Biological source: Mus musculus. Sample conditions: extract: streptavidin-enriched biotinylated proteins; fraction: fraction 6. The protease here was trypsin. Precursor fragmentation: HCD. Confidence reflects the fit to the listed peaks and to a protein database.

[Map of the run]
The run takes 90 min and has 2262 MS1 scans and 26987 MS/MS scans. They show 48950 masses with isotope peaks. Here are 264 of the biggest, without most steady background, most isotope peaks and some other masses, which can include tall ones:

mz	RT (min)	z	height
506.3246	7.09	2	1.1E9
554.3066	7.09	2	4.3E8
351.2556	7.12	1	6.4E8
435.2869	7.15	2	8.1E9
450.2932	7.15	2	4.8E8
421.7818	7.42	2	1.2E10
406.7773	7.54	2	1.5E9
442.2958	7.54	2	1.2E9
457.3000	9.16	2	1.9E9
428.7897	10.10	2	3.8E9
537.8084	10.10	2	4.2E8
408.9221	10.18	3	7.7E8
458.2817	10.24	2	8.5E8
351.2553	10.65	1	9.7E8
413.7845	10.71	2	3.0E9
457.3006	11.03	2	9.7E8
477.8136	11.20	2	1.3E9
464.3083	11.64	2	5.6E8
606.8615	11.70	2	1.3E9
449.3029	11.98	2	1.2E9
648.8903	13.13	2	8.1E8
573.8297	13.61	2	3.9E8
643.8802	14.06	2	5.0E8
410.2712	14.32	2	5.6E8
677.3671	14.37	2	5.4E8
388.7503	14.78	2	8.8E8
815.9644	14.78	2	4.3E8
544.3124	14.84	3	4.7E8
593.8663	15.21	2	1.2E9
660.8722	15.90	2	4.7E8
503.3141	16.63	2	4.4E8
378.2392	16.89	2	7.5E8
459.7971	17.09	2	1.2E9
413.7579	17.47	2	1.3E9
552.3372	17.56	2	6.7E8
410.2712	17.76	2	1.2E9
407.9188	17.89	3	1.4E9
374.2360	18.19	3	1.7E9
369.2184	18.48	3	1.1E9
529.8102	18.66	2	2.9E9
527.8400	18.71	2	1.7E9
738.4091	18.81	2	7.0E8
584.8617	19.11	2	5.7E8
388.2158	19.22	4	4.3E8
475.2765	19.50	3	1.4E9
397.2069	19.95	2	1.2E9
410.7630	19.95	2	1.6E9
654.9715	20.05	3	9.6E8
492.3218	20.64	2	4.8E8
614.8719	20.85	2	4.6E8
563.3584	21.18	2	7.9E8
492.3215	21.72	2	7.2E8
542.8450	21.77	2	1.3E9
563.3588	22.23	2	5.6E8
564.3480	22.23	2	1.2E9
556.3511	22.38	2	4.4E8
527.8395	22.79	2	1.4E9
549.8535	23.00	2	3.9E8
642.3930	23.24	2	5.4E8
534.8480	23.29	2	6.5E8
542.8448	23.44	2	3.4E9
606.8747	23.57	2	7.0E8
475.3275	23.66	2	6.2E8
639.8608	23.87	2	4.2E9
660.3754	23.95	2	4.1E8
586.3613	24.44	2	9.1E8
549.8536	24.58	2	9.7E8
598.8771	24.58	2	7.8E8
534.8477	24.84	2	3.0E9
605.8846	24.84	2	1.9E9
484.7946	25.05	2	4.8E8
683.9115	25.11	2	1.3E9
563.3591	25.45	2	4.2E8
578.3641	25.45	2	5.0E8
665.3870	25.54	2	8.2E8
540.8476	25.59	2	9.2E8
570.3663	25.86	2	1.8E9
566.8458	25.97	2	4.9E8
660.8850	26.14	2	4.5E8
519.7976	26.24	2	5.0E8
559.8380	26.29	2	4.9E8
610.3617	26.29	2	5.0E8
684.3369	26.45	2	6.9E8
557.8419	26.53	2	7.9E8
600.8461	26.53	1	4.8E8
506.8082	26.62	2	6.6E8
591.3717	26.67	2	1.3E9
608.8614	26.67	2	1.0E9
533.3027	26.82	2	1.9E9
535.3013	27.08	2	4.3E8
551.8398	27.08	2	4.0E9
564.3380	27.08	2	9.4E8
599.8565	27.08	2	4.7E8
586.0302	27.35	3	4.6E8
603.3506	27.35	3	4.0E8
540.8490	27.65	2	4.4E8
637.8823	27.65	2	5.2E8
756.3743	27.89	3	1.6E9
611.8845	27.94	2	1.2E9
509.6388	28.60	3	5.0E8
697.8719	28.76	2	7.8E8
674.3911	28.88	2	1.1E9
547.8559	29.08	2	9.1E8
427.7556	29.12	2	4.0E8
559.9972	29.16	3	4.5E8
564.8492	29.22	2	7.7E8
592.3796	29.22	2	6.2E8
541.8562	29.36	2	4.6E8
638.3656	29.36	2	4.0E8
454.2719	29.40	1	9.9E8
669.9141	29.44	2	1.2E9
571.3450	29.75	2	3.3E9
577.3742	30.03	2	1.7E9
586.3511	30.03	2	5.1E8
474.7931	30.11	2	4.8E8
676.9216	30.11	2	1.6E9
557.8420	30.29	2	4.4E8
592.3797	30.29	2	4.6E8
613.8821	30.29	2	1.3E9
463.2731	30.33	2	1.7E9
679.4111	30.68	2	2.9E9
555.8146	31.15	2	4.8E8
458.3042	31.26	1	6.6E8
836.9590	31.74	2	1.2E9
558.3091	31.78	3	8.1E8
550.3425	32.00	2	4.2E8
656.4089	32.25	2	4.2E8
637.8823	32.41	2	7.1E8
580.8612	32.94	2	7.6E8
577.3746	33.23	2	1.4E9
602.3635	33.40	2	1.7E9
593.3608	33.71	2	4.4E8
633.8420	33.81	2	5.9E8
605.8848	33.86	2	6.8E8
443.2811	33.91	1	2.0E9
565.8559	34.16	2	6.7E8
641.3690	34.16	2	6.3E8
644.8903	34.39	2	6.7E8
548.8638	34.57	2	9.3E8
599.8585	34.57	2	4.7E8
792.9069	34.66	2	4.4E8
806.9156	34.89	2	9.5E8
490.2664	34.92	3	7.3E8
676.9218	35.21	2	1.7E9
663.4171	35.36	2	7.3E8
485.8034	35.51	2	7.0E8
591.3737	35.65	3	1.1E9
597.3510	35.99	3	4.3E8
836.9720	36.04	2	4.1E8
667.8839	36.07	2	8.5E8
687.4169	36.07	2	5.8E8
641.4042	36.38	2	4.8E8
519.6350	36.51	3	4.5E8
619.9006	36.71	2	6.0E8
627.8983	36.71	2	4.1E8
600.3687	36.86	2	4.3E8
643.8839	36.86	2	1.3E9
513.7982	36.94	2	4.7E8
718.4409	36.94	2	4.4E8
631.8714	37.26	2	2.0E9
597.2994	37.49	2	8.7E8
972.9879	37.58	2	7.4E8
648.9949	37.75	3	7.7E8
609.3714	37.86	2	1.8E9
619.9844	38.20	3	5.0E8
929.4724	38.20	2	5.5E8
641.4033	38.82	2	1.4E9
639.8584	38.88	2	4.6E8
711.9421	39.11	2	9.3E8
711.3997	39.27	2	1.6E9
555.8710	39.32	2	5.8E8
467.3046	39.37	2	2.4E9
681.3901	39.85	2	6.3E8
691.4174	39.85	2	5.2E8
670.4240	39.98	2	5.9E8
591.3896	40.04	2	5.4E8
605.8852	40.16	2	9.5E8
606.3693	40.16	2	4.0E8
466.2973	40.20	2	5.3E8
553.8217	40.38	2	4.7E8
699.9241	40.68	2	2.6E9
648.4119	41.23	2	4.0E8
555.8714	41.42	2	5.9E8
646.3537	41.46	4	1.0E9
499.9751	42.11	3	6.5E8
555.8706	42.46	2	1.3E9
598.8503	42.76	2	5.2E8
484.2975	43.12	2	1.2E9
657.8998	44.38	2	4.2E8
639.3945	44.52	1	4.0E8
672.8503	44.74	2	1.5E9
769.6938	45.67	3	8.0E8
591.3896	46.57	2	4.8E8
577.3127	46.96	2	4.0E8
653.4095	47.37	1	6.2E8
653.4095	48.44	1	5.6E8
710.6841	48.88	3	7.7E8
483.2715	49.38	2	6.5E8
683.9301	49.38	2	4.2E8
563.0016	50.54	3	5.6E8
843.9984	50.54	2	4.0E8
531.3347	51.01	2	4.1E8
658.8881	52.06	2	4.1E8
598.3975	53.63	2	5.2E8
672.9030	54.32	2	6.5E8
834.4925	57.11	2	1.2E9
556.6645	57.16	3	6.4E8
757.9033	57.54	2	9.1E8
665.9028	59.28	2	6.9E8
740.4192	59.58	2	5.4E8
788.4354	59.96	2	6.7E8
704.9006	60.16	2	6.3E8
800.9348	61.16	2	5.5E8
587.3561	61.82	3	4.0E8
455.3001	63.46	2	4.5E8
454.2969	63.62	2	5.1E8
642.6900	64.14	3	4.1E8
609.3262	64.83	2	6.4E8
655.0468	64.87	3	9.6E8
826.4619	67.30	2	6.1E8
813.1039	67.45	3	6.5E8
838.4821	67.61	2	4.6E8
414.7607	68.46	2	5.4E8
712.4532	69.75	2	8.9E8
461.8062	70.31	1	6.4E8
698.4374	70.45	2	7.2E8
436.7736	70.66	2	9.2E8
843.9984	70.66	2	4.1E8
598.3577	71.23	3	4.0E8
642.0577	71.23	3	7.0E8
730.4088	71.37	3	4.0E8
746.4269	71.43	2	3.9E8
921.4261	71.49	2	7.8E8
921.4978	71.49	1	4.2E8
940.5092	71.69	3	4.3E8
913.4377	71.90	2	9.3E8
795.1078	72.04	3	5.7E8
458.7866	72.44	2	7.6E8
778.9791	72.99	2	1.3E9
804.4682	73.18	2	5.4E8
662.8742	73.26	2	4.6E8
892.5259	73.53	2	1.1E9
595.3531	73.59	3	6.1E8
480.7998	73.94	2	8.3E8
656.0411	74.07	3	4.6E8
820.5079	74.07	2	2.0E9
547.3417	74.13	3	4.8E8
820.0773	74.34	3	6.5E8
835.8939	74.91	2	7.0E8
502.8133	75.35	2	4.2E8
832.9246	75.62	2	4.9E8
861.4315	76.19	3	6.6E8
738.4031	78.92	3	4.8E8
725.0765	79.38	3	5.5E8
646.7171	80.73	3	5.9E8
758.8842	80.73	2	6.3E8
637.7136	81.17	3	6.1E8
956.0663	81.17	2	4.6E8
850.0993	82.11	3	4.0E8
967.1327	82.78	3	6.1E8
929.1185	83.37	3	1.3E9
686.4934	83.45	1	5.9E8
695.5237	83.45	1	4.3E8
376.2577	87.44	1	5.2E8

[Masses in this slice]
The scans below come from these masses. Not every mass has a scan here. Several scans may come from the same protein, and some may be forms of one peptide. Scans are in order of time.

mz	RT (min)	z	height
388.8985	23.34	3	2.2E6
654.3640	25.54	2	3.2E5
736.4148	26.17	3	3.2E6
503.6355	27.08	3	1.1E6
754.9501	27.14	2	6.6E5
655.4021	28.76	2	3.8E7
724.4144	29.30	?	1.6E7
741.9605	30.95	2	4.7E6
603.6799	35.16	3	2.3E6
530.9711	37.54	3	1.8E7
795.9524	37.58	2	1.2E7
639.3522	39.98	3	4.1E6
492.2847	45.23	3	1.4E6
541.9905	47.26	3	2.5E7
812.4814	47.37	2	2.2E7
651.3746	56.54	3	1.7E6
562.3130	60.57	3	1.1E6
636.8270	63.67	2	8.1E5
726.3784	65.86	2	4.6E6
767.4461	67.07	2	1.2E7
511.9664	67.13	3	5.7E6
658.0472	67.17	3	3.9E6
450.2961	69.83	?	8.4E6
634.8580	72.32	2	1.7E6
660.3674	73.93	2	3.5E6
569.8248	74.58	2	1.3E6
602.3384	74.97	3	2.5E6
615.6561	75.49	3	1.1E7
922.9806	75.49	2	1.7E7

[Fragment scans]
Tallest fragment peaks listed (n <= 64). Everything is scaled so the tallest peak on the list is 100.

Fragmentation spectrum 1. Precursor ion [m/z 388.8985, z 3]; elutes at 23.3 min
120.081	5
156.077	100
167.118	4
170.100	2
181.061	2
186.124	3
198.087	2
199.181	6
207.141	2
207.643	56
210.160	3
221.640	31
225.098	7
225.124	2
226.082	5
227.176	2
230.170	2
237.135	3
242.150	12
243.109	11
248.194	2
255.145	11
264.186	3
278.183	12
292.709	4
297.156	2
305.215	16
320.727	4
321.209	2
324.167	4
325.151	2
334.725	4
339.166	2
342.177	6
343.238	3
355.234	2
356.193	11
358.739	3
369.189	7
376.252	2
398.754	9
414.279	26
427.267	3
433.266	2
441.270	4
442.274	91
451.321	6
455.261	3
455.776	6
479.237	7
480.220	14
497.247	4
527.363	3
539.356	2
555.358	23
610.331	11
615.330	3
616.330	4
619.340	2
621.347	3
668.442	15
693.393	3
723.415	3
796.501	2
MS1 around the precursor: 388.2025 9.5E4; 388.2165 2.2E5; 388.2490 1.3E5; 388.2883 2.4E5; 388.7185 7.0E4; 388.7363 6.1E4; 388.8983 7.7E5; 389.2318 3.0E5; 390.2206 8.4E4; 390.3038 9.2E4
Top hit: [+304.2071]-HLLQNVH
Match confidence: 99%
Source protein: ERO1-like protein alpha (Ero1a, Q8R180)
Assigned peaks:
156.08,y1+
199.18,internal LL-CO
221.64,b1++
227.18,internal LL
237.14,y2-H2O+
242.15,internal LQ
243.11,internal QN
255.15,y2+
278.18,b2++
297.16,y5-NH3++
305.22,whole tag
334.73,b3++
342.18,internal QNV
355.23,internal LLQ
356.19,internal LQN
369.19,y3+
398.75,b4++
414.28,a1+
442.27,b1+
455.26,internal LQNV
455.78,b5++
479.24,y4-H2O+
480.22,y4-NH3+
497.25,y4+
527.36,a2+
555.36,b2+
610.33,y5+
668.44,b3+
723.42,y6+
796.50,b4+

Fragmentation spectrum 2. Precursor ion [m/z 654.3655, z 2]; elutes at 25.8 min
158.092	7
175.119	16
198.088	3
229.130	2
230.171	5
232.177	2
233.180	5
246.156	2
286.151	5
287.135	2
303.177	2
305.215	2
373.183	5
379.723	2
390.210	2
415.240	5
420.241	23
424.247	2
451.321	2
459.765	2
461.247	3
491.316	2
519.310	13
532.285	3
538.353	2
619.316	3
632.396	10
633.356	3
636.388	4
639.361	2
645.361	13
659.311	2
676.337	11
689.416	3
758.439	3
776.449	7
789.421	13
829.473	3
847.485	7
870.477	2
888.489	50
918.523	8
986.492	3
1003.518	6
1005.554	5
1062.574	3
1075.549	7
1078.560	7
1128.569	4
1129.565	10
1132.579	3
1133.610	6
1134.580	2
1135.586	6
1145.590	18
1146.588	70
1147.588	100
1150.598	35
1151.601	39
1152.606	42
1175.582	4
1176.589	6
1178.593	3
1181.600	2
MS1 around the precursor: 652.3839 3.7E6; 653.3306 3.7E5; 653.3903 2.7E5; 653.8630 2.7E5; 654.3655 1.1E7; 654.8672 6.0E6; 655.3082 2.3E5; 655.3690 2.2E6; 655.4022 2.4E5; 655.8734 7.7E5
Top hit: [+304.2071]-DVLGSAASGAR
Match confidence: 99%
Source protein: Calcium-dependent secretion activator 1 (Cadps, Q80TJ1)
Assigned peaks:
158.09,y1-NH3+
175.12,y1+
229.13,y2-NH3+
246.16,y2+
286.15,y3-NH3+
287.14,internal GSAA
303.18,y3+
305.22,whole tag
373.18,y4-NH3+
390.21,y4+
420.24,b1+
461.25,y5+
491.32,a2+
519.31,b2+
532.29,y6+
619.32,y7+
632.40,b3+
645.36,parent-H2O++
659.31,y8-NH3+
676.34,y8+
689.42,b4+
758.44,b5-H2O+
776.45,b5+
789.42,y9+
829.47,b6-H2O+
847.49,b6+
870.48,y10-H2O+
888.49,y10+
918.52,b7+
1005.55,b8+
1062.57,b9+
1133.61,b10+

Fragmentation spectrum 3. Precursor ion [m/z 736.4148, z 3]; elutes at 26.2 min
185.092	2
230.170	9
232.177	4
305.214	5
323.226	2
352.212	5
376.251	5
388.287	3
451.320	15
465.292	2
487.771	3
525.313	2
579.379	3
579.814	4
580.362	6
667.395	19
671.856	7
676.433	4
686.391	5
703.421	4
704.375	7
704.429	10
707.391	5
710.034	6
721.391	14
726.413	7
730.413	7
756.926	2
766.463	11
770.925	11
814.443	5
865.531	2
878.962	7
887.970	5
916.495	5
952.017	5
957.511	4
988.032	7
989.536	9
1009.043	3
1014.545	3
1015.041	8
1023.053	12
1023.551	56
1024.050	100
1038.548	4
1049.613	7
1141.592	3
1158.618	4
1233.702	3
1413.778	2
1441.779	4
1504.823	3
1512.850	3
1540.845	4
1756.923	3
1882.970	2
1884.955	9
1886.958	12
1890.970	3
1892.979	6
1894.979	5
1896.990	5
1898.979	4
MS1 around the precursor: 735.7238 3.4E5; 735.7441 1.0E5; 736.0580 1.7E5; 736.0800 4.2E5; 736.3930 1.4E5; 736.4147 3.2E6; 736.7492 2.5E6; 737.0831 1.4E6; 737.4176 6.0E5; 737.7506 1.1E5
Top hit: [+304.2071]-AGGGRPSSPSPSVVSEK[+304.2071]
Match confidence: 99%
Source protein: Calcium-dependent secretion activator 1 (Cadps, Q80TJ1)
Assigned peaks:
305.21,whole tag
352.21,b5++
376.25,b1+
451.32,y1+
487.77,b8++
525.31,y7++
579.81,b10++
580.36,y2+
667.40,y3+
671.86,b12++
686.39,b5-NH3+
703.42,b5+
721.39,b13++
730.41,parent-H2O+++
766.46,y4+
770.93,b14++
814.44,b15++
865.53,y5+
878.96,b16++
916.50,y16++
957.51,b8-NH3+
1049.61,y7+
1141.59,b10-NH3+
1158.62,b10+
1233.70,y9+
1413.78,a13+
1441.78,b13+
1504.82,y12+
1512.85,a14+
1540.85,b14+
1756.92,b16+

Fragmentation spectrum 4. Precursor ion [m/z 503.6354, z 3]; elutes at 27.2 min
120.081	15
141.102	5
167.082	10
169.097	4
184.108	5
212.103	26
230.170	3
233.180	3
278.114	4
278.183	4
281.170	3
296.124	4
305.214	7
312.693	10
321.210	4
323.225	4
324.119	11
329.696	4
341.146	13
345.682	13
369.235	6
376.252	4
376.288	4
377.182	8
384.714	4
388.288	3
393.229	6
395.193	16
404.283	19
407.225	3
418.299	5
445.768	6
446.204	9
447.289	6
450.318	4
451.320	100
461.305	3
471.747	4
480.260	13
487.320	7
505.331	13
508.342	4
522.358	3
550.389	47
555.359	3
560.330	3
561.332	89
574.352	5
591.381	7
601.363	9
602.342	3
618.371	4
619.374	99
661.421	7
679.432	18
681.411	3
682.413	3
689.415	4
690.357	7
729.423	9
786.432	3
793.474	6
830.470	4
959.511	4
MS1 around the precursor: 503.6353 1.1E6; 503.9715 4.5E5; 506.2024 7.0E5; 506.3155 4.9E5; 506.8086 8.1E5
Top hit: [+304.2071]-VTNPNEVK[+304.2071]
Match confidence: 99%
Source protein: Regulator of G-protein signaling 9 (Rgs9, O54828)
Assigned peaks:
184.11,internal NP-CO
212.10,internal NP
305.21,whole tag
341.15,internal PNE
376.29,a1+
404.28,b1+
445.77,y5++
451.32,y1+
487.32,b2-H2O+
505.33,b2+
550.39,y2+
591.38,a3+
601.36,b3-H2O+
602.34,b3-NH3+
619.37,b3+
661.42,y3-H2O+
679.43,y3+
793.47,y4+
830.47,b5+
959.51,b6+

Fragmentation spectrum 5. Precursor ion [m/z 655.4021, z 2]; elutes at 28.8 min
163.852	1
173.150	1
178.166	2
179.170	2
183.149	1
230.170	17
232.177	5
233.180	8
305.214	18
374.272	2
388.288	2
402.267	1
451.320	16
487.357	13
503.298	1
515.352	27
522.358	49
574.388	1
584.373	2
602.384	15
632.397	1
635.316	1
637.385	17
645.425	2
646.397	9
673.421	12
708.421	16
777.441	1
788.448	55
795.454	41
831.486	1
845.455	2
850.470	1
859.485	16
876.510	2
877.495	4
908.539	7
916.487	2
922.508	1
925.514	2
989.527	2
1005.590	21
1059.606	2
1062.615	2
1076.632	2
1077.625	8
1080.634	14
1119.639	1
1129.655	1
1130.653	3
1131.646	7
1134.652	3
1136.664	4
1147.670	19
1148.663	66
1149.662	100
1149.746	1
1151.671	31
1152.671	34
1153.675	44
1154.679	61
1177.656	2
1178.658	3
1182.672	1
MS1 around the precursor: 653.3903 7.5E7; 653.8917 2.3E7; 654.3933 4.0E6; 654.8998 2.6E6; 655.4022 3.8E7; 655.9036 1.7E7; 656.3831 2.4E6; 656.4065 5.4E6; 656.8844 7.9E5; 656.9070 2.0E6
Top hit: [+304.2071]-PISADAK[+304.2071]
Match confidence: 85%
Alternatives: something unlisted [15%]
Assigned peaks:
305.21,whole tag
374.27,a1+
402.27,b1+
451.32,y1+
487.36,a2+
515.35,b2+
522.36,y2+
574.39,a3+
584.37,b3-H2O+
602.38,b3+
637.39,y3+
645.43,a4+
646.40,parent-H2O++
673.42,b4+
708.42,y4+
777.44,y5-H2O+
788.45,b5+
795.45,y5+
831.49,a6+
859.49,b6+
908.54,y6+

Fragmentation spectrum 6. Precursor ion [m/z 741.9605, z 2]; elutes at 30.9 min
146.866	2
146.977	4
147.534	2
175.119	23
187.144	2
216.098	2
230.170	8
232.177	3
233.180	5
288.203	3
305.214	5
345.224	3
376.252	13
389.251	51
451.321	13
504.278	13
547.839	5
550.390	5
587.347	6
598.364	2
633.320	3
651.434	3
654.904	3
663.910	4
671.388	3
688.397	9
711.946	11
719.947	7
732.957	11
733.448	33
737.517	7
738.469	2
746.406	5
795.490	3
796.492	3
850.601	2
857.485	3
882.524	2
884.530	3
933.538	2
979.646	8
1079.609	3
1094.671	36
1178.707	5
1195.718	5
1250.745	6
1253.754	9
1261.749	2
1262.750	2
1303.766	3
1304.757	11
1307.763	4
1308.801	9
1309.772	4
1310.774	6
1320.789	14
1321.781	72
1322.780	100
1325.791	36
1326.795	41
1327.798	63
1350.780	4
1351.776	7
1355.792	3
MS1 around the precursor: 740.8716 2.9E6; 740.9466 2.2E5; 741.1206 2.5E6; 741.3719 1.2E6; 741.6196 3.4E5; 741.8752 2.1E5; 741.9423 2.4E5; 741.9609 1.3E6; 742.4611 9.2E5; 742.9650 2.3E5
Top hit: [+304.2071]-K[+304.2071]LEDTIR
Match confidence: 99%
Source protein: Calcium-dependent secretion activator 1 (Cadps, Q80TJ1)
Assigned peaks:
175.12,y1+
288.20,y2+
305.21,whole tag
389.25,y3+
504.28,y4+
547.84,b4++
598.36,b5++
633.32,y5+
654.90,b6++
732.96,parent-H2O++
733.45,parent-NH3++
737.52,b1+
746.41,y6+
850.60,b2+
979.65,b3+
1094.67,b4+
1195.72,b5+
1308.80,b6+

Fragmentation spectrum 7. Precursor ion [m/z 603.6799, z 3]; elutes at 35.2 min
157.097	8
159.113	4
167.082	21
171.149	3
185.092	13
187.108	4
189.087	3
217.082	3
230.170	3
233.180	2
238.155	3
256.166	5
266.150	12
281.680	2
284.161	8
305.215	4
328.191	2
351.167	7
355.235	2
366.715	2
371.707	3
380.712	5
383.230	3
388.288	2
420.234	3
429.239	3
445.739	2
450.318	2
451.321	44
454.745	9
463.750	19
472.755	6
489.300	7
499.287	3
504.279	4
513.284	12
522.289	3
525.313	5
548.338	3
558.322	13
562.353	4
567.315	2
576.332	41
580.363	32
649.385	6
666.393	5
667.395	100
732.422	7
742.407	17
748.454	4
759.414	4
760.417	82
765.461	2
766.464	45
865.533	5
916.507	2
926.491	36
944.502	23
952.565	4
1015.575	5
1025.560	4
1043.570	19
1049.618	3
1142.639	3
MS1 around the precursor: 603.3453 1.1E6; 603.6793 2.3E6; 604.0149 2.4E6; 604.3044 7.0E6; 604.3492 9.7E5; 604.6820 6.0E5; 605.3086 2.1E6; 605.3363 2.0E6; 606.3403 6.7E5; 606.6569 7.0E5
Compared with scan 3, this peptide measures about 398.20 Da lighter. Recurring here: scan 3's y1+, y2+, y3+, y4+, y5+, y7+ and y7++. Shifted by that mass: scan 3's b10+ to 760.42 (b5+ here), b13+ to 1043.57 (b8+ here), b14+ to 1142.64 (b9+ here).
Top hit: [+304.2071]-PSSPSPSVVSEK[+304.2071]
Match confidence: 99%
Source protein: Calcium-dependent secretion activator 1 (Cadps, Q80TJ1)
Assigned peaks:
157.10,internal SP-CO
159.11,internal SV-CO
167.08,internal SP-H2O
185.09,internal SP
187.11,internal SV
189.09,internal SE-CO
217.08,internal SE
266.15,internal PSV-H2O
281.68,y2-H2O++
284.16,internal PSV
305.22,whole tag
383.23,internal PSVV
451.32,y1+
489.30,b2+
525.31,y7++
548.34,a3+
558.32,b3-H2O+
562.35,y2-H2O+
567.32,internal PSPSVV
576.33,b3+
580.36,y2+
649.39,y3-H2O+
667.40,y3+
732.42,a5+
742.41,b5-H2O+
748.45,y4-H2O+
760.42,b5+
766.46,y4+
865.53,y5+
916.51,a7+
926.49,b7-H2O+
944.50,b7+
952.57,y6+
1015.58,a8+
1025.56,b8-H2O+
1043.57,b8+
1049.62,y7+
1142.64,b9+

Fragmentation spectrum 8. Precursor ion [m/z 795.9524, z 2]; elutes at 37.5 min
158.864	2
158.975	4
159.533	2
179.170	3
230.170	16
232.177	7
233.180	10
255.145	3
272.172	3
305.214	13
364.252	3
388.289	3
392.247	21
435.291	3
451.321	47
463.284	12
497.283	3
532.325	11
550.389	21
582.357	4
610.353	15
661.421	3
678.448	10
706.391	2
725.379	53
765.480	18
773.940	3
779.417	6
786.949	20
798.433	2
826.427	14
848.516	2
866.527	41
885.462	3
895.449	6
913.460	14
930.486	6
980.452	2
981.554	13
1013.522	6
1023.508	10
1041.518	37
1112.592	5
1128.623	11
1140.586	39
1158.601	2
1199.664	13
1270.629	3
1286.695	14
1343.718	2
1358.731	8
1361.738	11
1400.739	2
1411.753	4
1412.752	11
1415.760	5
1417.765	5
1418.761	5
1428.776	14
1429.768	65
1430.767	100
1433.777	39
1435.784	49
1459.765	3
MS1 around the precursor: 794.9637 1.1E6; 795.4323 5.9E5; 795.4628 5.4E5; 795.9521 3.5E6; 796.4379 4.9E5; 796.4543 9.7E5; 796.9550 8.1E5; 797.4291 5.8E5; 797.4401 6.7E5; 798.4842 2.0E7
Top hit: [+304.2071]-SAFDTSQVK[+304.2071]
Match confidence: 99%
Source protein: Spectrin alpha chain, non-erythrocytic 1 (Sptan1, P16546)
Assigned peaks:
305.21,whole tag
364.25,a1+
392.25,b1+
435.29,a2+
451.32,y1+
463.28,b2+
550.39,y2+
582.36,a3+
610.35,b3+
661.42,y3-NH3+
678.45,y3+
725.38,b4+
765.48,y4+
786.95,parent-H2O++
798.43,a5+
826.43,b5+
848.52,y5-H2O+
866.53,y5+
885.46,a6+
895.45,b6-H2O+
913.46,b6+
981.55,y6+
1013.52,a7+
1023.51,b7-H2O+
1041.52,b7+
1112.59,a8+
1128.62,y7+
1140.59,b8+
1199.66,y8+

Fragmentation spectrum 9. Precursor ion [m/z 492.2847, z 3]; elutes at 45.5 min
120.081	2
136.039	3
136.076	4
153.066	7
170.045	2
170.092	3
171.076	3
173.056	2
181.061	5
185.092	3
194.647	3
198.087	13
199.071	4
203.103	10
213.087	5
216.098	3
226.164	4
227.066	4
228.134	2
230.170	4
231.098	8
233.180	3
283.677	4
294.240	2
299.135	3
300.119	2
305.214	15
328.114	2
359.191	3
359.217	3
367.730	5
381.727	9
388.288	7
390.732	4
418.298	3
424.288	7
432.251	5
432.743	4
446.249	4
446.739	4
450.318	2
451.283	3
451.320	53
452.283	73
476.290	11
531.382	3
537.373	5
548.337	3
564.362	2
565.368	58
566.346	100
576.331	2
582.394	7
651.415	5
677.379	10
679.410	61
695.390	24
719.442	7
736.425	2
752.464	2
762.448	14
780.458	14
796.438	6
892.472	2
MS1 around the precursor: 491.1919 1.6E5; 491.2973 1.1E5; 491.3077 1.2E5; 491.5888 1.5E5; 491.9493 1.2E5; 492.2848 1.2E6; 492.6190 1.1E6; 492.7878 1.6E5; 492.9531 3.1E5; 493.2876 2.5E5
Top hit: [+304.2071]-FLNTEDK[+304.2071]
Match confidence: 99%
Source protein: Spectrin alpha chain, non-erythrocytic 1 (Sptan1, P16546)
Assigned peaks:
120.08,immonium F
198.09,internal NT-H2O
203.10,internal TE-CO
213.09,internal TE-H2O
216.10,internal NT
226.16,y1++
228.13,internal LN
231.10,internal TE
283.68,y2++
305.21,whole tag
424.29,a1+
446.74,y5-H2O++
451.32,y1+
452.28,b1+
537.37,a2+
548.34,y2-H2O+
565.37,b2+
566.35,y2+
651.42,a3+
677.38,y3-H2O+
679.41,b3+
695.39,y3+
752.46,a4+
762.45,b4-H2O+
780.46,b4+
796.44,y4+
892.47,b5-NH3+

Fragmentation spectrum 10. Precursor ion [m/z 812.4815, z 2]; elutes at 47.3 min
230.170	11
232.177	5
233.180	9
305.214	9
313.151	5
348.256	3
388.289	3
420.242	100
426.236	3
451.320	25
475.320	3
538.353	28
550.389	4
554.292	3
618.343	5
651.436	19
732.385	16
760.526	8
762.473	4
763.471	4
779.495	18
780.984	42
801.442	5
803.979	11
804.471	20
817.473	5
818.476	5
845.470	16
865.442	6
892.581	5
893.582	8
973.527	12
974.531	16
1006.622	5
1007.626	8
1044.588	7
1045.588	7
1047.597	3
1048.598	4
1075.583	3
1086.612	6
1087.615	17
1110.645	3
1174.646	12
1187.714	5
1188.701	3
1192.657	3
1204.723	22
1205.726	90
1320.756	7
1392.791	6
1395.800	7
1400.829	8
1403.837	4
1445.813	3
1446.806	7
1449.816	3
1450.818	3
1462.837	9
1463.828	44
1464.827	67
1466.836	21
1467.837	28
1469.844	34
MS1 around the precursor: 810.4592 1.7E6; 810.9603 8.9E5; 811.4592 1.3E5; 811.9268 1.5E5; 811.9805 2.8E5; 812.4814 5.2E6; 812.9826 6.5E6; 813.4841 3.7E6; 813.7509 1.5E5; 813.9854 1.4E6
Top hit: [+304.2071]-DPTNIQLSK[+304.2071]
Match confidence: 99%
Source protein: a variant or close relative of Spectrin alpha chain, non-erythrocytic 1 (Sptan1, P16546)
Assigned peaks:
305.21,whole tag
313.15,internal PTN
420.24,b1+
426.24,internal PTNI
451.32,y1+
538.35,y2+
554.29,internal PTNIQ
618.34,b3+
651.44,y3+
732.39,b4+
762.47,y4-NH3+
779.50,y4+
817.47,a5+
818.48,a5+ iso1
845.47,b5+
892.58,y5+
973.53,b6+
1006.62,y6+
1086.61,b7+
1204.72,y8+

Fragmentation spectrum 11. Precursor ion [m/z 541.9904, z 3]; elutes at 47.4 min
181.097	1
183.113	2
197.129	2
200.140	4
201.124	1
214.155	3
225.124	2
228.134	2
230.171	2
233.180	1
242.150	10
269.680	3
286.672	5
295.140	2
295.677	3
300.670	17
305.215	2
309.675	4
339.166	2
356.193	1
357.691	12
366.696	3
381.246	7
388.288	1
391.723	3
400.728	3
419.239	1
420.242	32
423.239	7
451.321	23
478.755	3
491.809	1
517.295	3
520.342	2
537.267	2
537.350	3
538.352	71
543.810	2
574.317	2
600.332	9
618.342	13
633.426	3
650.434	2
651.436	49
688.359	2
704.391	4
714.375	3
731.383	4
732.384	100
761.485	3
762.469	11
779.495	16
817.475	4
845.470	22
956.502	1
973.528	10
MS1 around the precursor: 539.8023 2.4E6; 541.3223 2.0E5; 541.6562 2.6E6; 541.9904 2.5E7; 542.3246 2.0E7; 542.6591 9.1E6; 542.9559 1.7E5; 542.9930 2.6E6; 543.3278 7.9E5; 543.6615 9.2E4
The same neutral mass as scan 10, in a different charge state and at about the same time. The peaks in common include scan 10's b3+, b4+, b5+, b6+, y1+, y2+, y3+ and y4+.
Top hit: [+304.2071]-DPTNIQLSK[+304.2071]
Match confidence: 99%
Source protein: a variant or close relative of Spectrin alpha chain, non-erythrocytic 1 (Sptan1, P16546)
Assigned peaks:
183.11,internal LS-H2O
200.14,internal NI-CO
201.12,internal LS
214.16,internal IQ-CO
228.13,internal NI
242.15,internal IQ
269.68,y2++
305.22,whole tag
356.19,internal NIQ
381.25,y4-H2O++
420.24,b1+
451.32,y1+
517.30,b2+
520.34,y2-H2O+
538.35,y2+
600.33,b3-H2O+
618.34,b3+
633.43,y3-H2O+
651.44,y3+
704.39,a4+
714.38,b4-H2O+
732.38,b4+
761.49,y4-H2O+
762.47,y4-NH3+
779.50,y4+
817.48,a5+
845.47,b5+
956.50,b6-NH3+
973.53,b6+

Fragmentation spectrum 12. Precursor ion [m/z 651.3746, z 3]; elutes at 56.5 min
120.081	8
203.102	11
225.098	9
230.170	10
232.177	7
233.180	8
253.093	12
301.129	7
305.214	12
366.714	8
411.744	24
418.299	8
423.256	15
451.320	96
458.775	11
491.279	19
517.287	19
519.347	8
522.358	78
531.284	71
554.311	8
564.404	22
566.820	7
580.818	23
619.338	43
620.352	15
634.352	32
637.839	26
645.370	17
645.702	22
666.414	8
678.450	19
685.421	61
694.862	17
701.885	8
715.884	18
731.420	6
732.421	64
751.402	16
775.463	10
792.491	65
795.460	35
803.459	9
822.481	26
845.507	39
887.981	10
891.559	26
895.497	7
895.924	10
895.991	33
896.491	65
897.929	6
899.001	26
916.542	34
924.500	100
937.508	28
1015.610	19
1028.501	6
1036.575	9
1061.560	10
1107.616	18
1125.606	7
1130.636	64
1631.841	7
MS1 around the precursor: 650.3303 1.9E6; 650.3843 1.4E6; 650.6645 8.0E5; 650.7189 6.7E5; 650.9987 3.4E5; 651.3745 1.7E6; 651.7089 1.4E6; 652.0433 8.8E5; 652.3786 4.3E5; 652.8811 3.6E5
Top hit: [+304.2071]-ADQLIAVDHYAK[+304.2071]
Match confidence: 99%
Source protein: Spectrin alpha chain, non-erythrocytic 1 (Sptan1, P16546)
Assigned peaks:
225.10,internal DH-CO
253.09,internal DH
301.13,internal HY
305.21,whole tag
411.74,y4++
451.32,y1+
491.28,b2+
522.36,y2+
554.31,y7++
619.34,b3+
634.35,b9++
645.37,parent-H2O+++
645.70,parent-NH3+++
685.42,y3+
715.88,b10++
731.42,y10++
732.42,b4+
751.40,b11++
822.48,y4+
845.51,b5+
916.54,b6+
937.51,y5+
1015.61,b7+
1036.58,y6+
1107.62,y7+
1130.64,b8+

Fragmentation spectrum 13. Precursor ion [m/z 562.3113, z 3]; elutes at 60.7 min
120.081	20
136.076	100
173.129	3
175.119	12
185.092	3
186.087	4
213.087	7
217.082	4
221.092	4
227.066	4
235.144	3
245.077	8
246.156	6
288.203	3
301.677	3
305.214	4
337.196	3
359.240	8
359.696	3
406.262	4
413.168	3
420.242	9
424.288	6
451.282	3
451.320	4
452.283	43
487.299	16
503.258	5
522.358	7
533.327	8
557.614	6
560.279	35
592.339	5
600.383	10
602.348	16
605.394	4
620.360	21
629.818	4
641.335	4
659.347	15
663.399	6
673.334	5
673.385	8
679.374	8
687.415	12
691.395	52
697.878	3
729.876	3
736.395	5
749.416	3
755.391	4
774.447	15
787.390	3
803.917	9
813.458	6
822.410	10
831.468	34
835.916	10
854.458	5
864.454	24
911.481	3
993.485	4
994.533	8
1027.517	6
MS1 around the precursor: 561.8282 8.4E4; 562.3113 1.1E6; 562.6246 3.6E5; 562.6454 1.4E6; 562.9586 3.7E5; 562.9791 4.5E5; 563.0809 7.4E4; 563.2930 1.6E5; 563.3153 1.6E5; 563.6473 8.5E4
Top hit: [+304.2071]-DLSAYGSSIQALR
Match confidence: 99%
Source protein: Spectrin alpha chain, non-erythrocytic 1 (Sptan1, P16546)
Assigned peaks:
136.08,immonium Y
175.12,y1+
221.09,internal YG
288.20,y2+
305.21,whole tag
359.24,y3+
420.24,b1+
487.30,y4+
533.33,b2+
600.38,y5+
602.35,b3-H2O+
620.36,b3+
663.40,a4+
673.39,b4-H2O+
687.42,y6+
691.40,b4+
774.45,y7+
813.46,y8-H2O+
831.47,y8+
854.46,b5+
911.48,b6+
994.53,y9+

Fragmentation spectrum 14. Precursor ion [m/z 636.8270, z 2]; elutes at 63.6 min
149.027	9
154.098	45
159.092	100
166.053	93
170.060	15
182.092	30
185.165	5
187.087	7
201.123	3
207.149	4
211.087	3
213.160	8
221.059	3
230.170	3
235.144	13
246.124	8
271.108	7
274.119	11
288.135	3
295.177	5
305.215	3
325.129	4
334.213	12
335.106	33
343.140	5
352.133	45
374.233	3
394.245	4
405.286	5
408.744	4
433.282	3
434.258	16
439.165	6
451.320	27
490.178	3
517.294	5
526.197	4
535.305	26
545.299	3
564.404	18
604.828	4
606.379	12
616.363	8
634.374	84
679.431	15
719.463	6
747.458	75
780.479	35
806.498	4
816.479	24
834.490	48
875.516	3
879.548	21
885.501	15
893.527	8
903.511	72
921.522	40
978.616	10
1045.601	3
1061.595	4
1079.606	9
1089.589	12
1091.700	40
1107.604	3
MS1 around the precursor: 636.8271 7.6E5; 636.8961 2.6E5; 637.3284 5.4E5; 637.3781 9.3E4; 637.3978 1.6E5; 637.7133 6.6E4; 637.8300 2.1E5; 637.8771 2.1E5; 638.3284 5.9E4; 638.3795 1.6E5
Top hit: [+304.2071]-ETVLSSWM[+15.9949]
Match confidence: 99%
Source protein: Calcium-dependent secretion activator 1 (Cadps, Q80TJ1)
Assigned peaks:
159.09,immonium W
166.05,y1+
185.17,internal VL-CO
201.12,internal TV
213.16,internal VL
246.12,internal SW-CO
274.12,internal SW
288.14,y2-CH4SO+
305.22,whole tag
352.13,y2+
434.26,b1+
439.17,y3+
517.29,b2-H2O+
526.20,y4+
535.31,b2+
604.83,parent-CH4SO++
606.38,a3+
616.36,b3-H2O+
634.37,b3+
719.46,a4+
747.46,b4+
806.50,a5+
816.48,b5-H2O+
834.49,b5+
893.53,a6+
903.51,b6-H2O+
921.52,b6+
1079.61,a7+
1089.59,b7-H2O+
1107.60,b7+

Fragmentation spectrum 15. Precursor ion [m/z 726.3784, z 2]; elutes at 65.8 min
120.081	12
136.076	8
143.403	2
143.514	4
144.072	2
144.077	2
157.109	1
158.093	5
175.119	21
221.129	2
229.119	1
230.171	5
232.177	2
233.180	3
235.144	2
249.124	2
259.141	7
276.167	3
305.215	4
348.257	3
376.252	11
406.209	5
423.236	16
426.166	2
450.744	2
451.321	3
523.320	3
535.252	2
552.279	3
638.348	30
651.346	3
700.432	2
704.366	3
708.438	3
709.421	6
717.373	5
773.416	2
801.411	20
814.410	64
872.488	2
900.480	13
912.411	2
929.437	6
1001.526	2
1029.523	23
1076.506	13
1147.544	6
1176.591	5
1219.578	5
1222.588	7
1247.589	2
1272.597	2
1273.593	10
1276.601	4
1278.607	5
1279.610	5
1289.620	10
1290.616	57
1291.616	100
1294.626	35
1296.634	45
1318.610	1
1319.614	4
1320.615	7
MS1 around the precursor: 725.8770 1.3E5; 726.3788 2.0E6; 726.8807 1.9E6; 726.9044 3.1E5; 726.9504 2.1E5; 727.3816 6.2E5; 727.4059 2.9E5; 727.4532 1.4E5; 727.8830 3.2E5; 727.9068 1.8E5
Top hit: [+304.2071]-AFDYVEFTR
Match confidence: 99%
Source protein: Spectrin alpha chain, non-erythrocytic 1 (Sptan1, P16546)
Assigned peaks:
120.08,immonium F
136.08,immonium Y
157.11,y1-H2O+
158.09,y1-NH3+
175.12,y1+
221.13,internal FT-CO
229.12,internal VE
249.12,internal FT
259.14,y2-NH3+
276.17,y2+
305.22,whole tag
348.26,a1+
376.25,b1+
406.21,y3-NH3+
423.24,y3+
426.17,internal FDY
523.32,b2+
535.25,y4-NH3+
552.28,y4+
638.35,b3+
651.35,y5+
717.37,parent-H2O++
773.42,a4+
801.41,b4+
814.41,y6+
872.49,a5+
900.48,b5+
912.41,y7-NH3+
929.44,y7+
1001.53,a6+
1029.52,b6+
1076.51,y8+
1176.59,b7+

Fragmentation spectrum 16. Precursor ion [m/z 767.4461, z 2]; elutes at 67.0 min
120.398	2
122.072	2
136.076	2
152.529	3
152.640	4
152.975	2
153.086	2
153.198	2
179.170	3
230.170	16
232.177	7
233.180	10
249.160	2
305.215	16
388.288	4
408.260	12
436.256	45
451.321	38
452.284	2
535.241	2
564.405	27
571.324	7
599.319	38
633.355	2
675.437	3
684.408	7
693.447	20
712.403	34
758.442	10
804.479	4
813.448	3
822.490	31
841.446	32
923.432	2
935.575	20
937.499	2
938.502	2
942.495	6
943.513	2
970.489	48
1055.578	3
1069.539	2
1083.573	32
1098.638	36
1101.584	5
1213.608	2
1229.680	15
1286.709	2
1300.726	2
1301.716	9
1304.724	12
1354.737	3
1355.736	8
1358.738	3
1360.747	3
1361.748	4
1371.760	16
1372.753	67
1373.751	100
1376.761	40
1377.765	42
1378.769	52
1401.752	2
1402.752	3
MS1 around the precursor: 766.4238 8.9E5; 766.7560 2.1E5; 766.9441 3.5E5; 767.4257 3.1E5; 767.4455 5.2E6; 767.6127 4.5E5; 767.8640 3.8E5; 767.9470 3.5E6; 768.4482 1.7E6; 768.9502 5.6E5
Top hit: [+304.2071]-MYIEELK[+304.2071]
Match confidence: 99%
Source protein: Calcium-dependent secretion activator 1 (Cadps, Q80TJ1)
Assigned peaks:
136.08,immonium Y
305.22,whole tag
408.26,a1+
436.26,b1+
451.32,y1+
535.24,internal YIEE
564.41,y2+
571.32,a2+
599.32,b2+
675.44,y3-H2O+
684.41,a3+
693.45,y3+
712.40,b3+
758.44,parent-H2O++
804.48,y4-H2O+
813.45,a4+
822.49,y4+
841.45,b4+
935.58,y5+
942.50,a5+
970.49,b5+
1055.58,a6+
1083.57,b6+
1098.64,y6+

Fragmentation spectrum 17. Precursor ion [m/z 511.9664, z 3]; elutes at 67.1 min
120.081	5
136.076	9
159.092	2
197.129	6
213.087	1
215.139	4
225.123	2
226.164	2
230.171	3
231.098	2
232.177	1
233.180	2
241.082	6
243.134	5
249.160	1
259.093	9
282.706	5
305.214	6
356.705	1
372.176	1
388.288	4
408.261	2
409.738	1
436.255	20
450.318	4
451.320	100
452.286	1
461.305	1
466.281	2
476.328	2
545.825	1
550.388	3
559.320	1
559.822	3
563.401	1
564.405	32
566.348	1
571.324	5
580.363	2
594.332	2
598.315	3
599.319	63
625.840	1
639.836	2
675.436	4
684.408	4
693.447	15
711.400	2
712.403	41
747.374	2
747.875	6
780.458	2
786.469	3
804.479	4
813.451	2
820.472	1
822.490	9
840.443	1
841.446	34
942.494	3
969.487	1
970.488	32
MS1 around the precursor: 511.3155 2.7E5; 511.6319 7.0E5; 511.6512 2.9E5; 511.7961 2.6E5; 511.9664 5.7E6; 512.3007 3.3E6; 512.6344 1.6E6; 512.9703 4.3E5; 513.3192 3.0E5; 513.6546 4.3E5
Same neutral mass as scan 16, in a different charge state and at about the same time. The peaks in common include scan 16's b2+, b3+, b4+, b5+, y1+, y2+, y3+ and y4+.
Top hit: [+304.2071]-MYIEELK[+304.2071]
Match confidence: 99%
Source protein: Calcium-dependent secretion activator 1 (Cadps, Q80TJ1)
Assigned peaks:
136.08,immonium Y
215.14,internal IE-CO
225.12,internal IE-H2O
226.16,y1++
231.10,internal EE-CO
241.08,internal EE-H2O
243.13,internal IE
259.09,internal EE
282.71,y2++
305.21,whole tag
372.18,internal IEE
408.26,a1+
436.26,b1+
451.32,y1+
564.41,y2+
571.32,a2+
599.32,b2+
675.44,y3-H2O+
684.41,a3+
693.45,y3+
712.40,b3+
804.48,y4-H2O+
813.45,a4+
822.49,y4+
841.45,b4+
942.49,a5+
970.49,b5+

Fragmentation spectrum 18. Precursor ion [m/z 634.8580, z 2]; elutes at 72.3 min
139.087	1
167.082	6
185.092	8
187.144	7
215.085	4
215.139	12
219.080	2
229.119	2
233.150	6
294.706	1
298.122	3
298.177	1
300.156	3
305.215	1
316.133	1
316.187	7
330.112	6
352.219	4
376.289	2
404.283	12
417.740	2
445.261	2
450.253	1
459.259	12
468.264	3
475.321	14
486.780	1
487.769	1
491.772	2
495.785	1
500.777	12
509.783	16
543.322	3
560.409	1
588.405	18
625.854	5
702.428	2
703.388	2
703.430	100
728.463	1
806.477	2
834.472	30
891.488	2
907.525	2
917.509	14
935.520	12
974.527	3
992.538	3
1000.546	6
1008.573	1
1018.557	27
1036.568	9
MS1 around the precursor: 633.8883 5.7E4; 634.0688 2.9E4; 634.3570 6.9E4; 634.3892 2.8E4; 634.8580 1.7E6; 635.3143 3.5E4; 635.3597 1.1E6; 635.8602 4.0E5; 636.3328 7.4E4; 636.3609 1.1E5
Top hit: [+304.2071]-VALDMTTLT
Match confidence: 99%
Source protein: 26S proteasome regulatory subunit 10B (Psmc6, P62334)
Assigned peaks:
215.14,y2-H2O+
229.12,internal LD
233.15,y2+
300.16,internal ALD
305.22,whole tag
316.19,y3-H2O+
376.29,a1+
404.28,b1+
475.32,b2+
560.41,a3+
588.41,b3+
625.85,parent-H2O++
703.43,b4+
806.48,a5+
834.47,b5+
907.53,a6+
917.51,b6-H2O+
935.52,b6+
1008.57,a7+
1018.56,b7-H2O+
1036.57,b7+

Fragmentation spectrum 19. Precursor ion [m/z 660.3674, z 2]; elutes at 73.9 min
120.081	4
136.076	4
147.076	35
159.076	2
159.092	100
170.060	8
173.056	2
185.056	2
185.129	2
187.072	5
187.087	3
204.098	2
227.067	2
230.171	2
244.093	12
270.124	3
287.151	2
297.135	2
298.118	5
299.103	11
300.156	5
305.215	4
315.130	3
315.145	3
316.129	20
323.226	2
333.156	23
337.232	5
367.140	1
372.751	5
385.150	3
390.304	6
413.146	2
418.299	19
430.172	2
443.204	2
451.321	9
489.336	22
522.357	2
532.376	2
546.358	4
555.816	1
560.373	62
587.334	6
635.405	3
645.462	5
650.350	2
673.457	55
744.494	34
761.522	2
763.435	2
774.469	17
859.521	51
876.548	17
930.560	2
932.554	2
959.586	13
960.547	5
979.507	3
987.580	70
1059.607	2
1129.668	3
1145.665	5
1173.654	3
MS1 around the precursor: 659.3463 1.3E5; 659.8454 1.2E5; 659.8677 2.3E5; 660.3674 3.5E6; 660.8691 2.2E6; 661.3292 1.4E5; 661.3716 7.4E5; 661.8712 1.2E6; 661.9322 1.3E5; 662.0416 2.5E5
Top hit: [+304.2071]-LAALADQWQ
Match confidence: 99%
Source protein: Spectrin alpha chain, non-erythrocytic 1 (Sptan1, P16546)
Assigned peaks:
147.08,y1+
159.08,internal AD-CO
159.09,immonium W
185.13,internal AL
187.07,internal AD
244.09,internal DQ
300.16,internal LAD
305.22,whole tag
315.13,internal ADQ
315.15,y2-H2O+
316.13,y2-NH3+
333.16,y2+
390.30,a1+
418.30,b1+
430.17,internal DQW
443.20,y3-H2O+
489.34,b2+
532.38,a3+
560.37,b3+
645.46,a4+
673.46,b4+
744.49,b5+
859.52,b6+
959.59,a7+
987.58,b7+
1145.67,a8+
1173.65,b8+

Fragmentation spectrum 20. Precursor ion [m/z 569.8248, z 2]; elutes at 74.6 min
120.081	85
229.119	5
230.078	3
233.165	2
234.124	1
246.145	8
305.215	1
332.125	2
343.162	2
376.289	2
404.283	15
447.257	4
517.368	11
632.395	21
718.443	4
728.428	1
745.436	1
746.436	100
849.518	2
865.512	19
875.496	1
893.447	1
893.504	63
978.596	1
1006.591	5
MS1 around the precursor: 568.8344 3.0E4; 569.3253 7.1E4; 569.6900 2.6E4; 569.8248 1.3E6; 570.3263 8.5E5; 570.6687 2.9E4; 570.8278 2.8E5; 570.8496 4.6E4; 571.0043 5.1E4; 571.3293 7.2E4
Top hit: [+304.2071]-VLDNFLN
Match confidence: 99%
Source protein: [Pyruvate dehydrogenase (acetyl-transferring)] kinase isozyme 3, mitochondrial (Pdk3, Q922H2)
Assigned peaks:
120.08,immonium F
229.12,y2-NH3+
230.08,internal DN
246.15,y2+
305.22,whole tag
343.16,internal LDN
376.29,a1+
404.28,b1+
517.37,b2+
632.40,b3+
718.44,a4+
728.43,b4-H2O+
746.44,b4+
865.51,a5+
875.50,b5-H2O+
893.50,b5+
978.60,a6+
1006.59,b6+

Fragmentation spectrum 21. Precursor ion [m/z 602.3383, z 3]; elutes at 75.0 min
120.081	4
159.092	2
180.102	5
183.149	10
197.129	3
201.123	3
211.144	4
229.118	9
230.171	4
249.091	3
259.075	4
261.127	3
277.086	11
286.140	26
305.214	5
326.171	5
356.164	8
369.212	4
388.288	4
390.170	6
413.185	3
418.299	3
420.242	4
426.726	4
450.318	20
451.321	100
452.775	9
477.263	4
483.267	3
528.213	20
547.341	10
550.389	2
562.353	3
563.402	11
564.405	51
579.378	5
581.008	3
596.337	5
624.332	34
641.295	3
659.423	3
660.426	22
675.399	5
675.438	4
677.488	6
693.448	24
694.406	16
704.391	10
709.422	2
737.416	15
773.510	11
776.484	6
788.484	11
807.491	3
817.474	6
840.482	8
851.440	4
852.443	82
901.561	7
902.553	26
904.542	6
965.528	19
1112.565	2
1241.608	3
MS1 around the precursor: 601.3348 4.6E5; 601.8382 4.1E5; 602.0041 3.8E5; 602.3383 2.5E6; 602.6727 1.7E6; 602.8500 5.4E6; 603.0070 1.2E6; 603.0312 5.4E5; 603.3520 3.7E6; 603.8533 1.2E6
Top hit: [+304.2071]-DGFIDLM[+15.9949]ELK[+304.2071]
Match confidence: 99%
Source protein: EF-hand domain-containing protein D2 (Efhd2, Q9D8Y0) (or a close relative)
Assigned peaks:
120.08,immonium F
201.12,internal ID-CO
229.12,internal ID
249.09,internal M[+15.9949]E-CO
259.08,internal M[+15.9949]E-H2O
261.13,internal LM[+15.9949]
277.09,internal M[+15.9949]E
305.21,whole tag
390.17,internal LM[+15.9949]E
420.24,b1+
451.32,y1+
477.26,b2+
564.41,y2+
581.01,parent-CH4SO+++
596.34,parent-H2O+++
624.33,b3+
675.44,y3-H2O+
693.45,y3+
709.42,a4+
737.42,b4+
776.48,y4-CH4SO+
840.48,y4+
852.44,b5+
965.53,b6+
1112.57,b7+
1241.61,b8+

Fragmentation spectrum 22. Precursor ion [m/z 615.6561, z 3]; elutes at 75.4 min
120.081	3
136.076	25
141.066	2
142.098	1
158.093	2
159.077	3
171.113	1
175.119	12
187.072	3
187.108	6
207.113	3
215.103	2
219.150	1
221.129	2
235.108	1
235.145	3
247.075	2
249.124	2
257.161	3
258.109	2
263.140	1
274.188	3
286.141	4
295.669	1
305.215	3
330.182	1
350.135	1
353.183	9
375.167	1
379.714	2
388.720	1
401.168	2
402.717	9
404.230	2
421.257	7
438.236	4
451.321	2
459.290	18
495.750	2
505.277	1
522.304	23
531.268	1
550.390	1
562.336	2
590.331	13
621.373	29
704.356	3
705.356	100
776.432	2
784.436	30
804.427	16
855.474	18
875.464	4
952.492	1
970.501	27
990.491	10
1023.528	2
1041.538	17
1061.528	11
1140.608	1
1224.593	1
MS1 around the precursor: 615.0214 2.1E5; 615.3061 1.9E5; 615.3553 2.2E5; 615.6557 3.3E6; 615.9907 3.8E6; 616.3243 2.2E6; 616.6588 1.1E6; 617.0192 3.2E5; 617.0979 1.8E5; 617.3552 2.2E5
Top hit: [+304.2071]-PGMDVADAYVTFVR
Match confidence: 99%
Source protein: Calcium-dependent secretion activator 1 (Cadps, Q80TJ1)
Assigned peaks:
120.08,immonium F
136.08,immonium Y
158.09,y1-NH3+
159.08,internal AD-CO
171.11,internal VA
175.12,y1+
187.07,internal AD
187.11,internal DV-CO
207.11,internal AY-CO
215.10,internal DV
221.13,internal TF-CO
235.11,internal AY
235.15,internal YV-CO
247.08,internal MD
249.12,internal TF
257.16,y2-NH3+
258.11,internal ADA
263.14,internal YV
274.19,y2+
286.14,internal DVA
305.22,whole tag
350.14,internal DAY
401.17,internal DVAD
404.23,y3-NH3+
421.26,y3+
459.29,b2+
505.28,y4-NH3+
522.30,y4+
562.34,a3+
590.33,b3+
621.37,y5+
705.36,b4+
776.43,a5+
784.44,y6+
804.43,b5+
855.47,y7+
875.46,b6+
952.49,y8-H2O+
970.50,y8+
990.49,b7+
1023.53,y9-H2O+
1041.54,y9+
1061.53,b8+
1140.61,y10+
1224.59,b9+

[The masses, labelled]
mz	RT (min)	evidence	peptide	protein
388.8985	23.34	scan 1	[+304.2071]-HLLQNVH	Ero1a
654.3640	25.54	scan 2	[+304.2071]-DVLGSAASGAR	Cadps
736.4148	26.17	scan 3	[+304.2071]-AGGGRPSSPSPSVVSEK[+304.2071]	Cadps
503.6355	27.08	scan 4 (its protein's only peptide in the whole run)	[+304.2071]-VTNPNEVK[+304.2071]	Rgs9 (rests on one peptide)
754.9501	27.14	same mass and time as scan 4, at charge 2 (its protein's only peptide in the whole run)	[+304.2071]-VTNPNEVK[+304.2071]	Rgs9 (rests on one peptide)
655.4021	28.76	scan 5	[+304.2071]-PISADAK[+304.2071]	-
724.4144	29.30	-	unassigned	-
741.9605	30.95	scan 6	[+304.2071]-K[+304.2071]LEDTIR	Cadps
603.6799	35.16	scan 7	[+304.2071]-PSSPSPSVVSEK[+304.2071]	Cadps
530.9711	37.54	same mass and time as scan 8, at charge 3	[+304.2071]-SAFDTSQVK[+304.2071]	Sptan1
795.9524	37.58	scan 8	[+304.2071]-SAFDTSQVK[+304.2071]	Sptan1
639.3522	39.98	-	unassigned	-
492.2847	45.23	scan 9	[+304.2071]-FLNTEDK[+304.2071]	Sptan1
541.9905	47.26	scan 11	[+304.2071]-DPTNIQLSK[+304.2071]	a variant or close relative of Sptan1
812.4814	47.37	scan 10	[+304.2071]-DPTNIQLSK[+304.2071]	a variant or close relative of Sptan1
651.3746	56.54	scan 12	[+304.2071]-ADQLIAVDHYAK[+304.2071]	Sptan1
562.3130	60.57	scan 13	[+304.2071]-DLSAYGSSIQALR	Sptan1
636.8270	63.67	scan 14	[+304.2071]-ETVLSSWM[+15.9949]	Cadps
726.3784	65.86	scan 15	[+304.2071]-AFDYVEFTR	Sptan1
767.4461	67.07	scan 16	[+304.2071]-MYIEELK[+304.2071]	Cadps
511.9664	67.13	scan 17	[+304.2071]-MYIEELK[+304.2071]	Cadps
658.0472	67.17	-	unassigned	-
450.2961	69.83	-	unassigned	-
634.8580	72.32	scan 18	[+304.2071]-VALDMTTLT	Psmc6
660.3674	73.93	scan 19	[+304.2071]-LAALADQWQ	Sptan1
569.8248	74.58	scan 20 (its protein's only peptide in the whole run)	[+304.2071]-VLDNFLN	Pdk3 (rests on one peptide)
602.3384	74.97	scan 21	[+304.2071]-DGFIDLM[+15.9949]ELK[+304.2071]	Efhd2 (or a close relative)
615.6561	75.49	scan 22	[+304.2071]-PGMDVADAYVTFVR	Cadps
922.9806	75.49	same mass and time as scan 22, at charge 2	[+304.2071]-PGMDVADAYVTFVR	Cadps

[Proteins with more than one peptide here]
- Scans 2, 3, 6, 7, 14, 16, 17 and 22: 7 peptides of Calcium-dependent secretion activator 1 (Cadps, Q80TJ1). These scans cover residues 22-32, 82-98, 229-236, 336-342, 880-886 and 1227-1240 of its 1355 residues.
- Scans 8, 9, 10, 11, 12, 13, 15 and 19: 7 peptides of Spectrin alpha chain, non-erythrocytic 1 (Sptan1, P16546) or of its close relatives.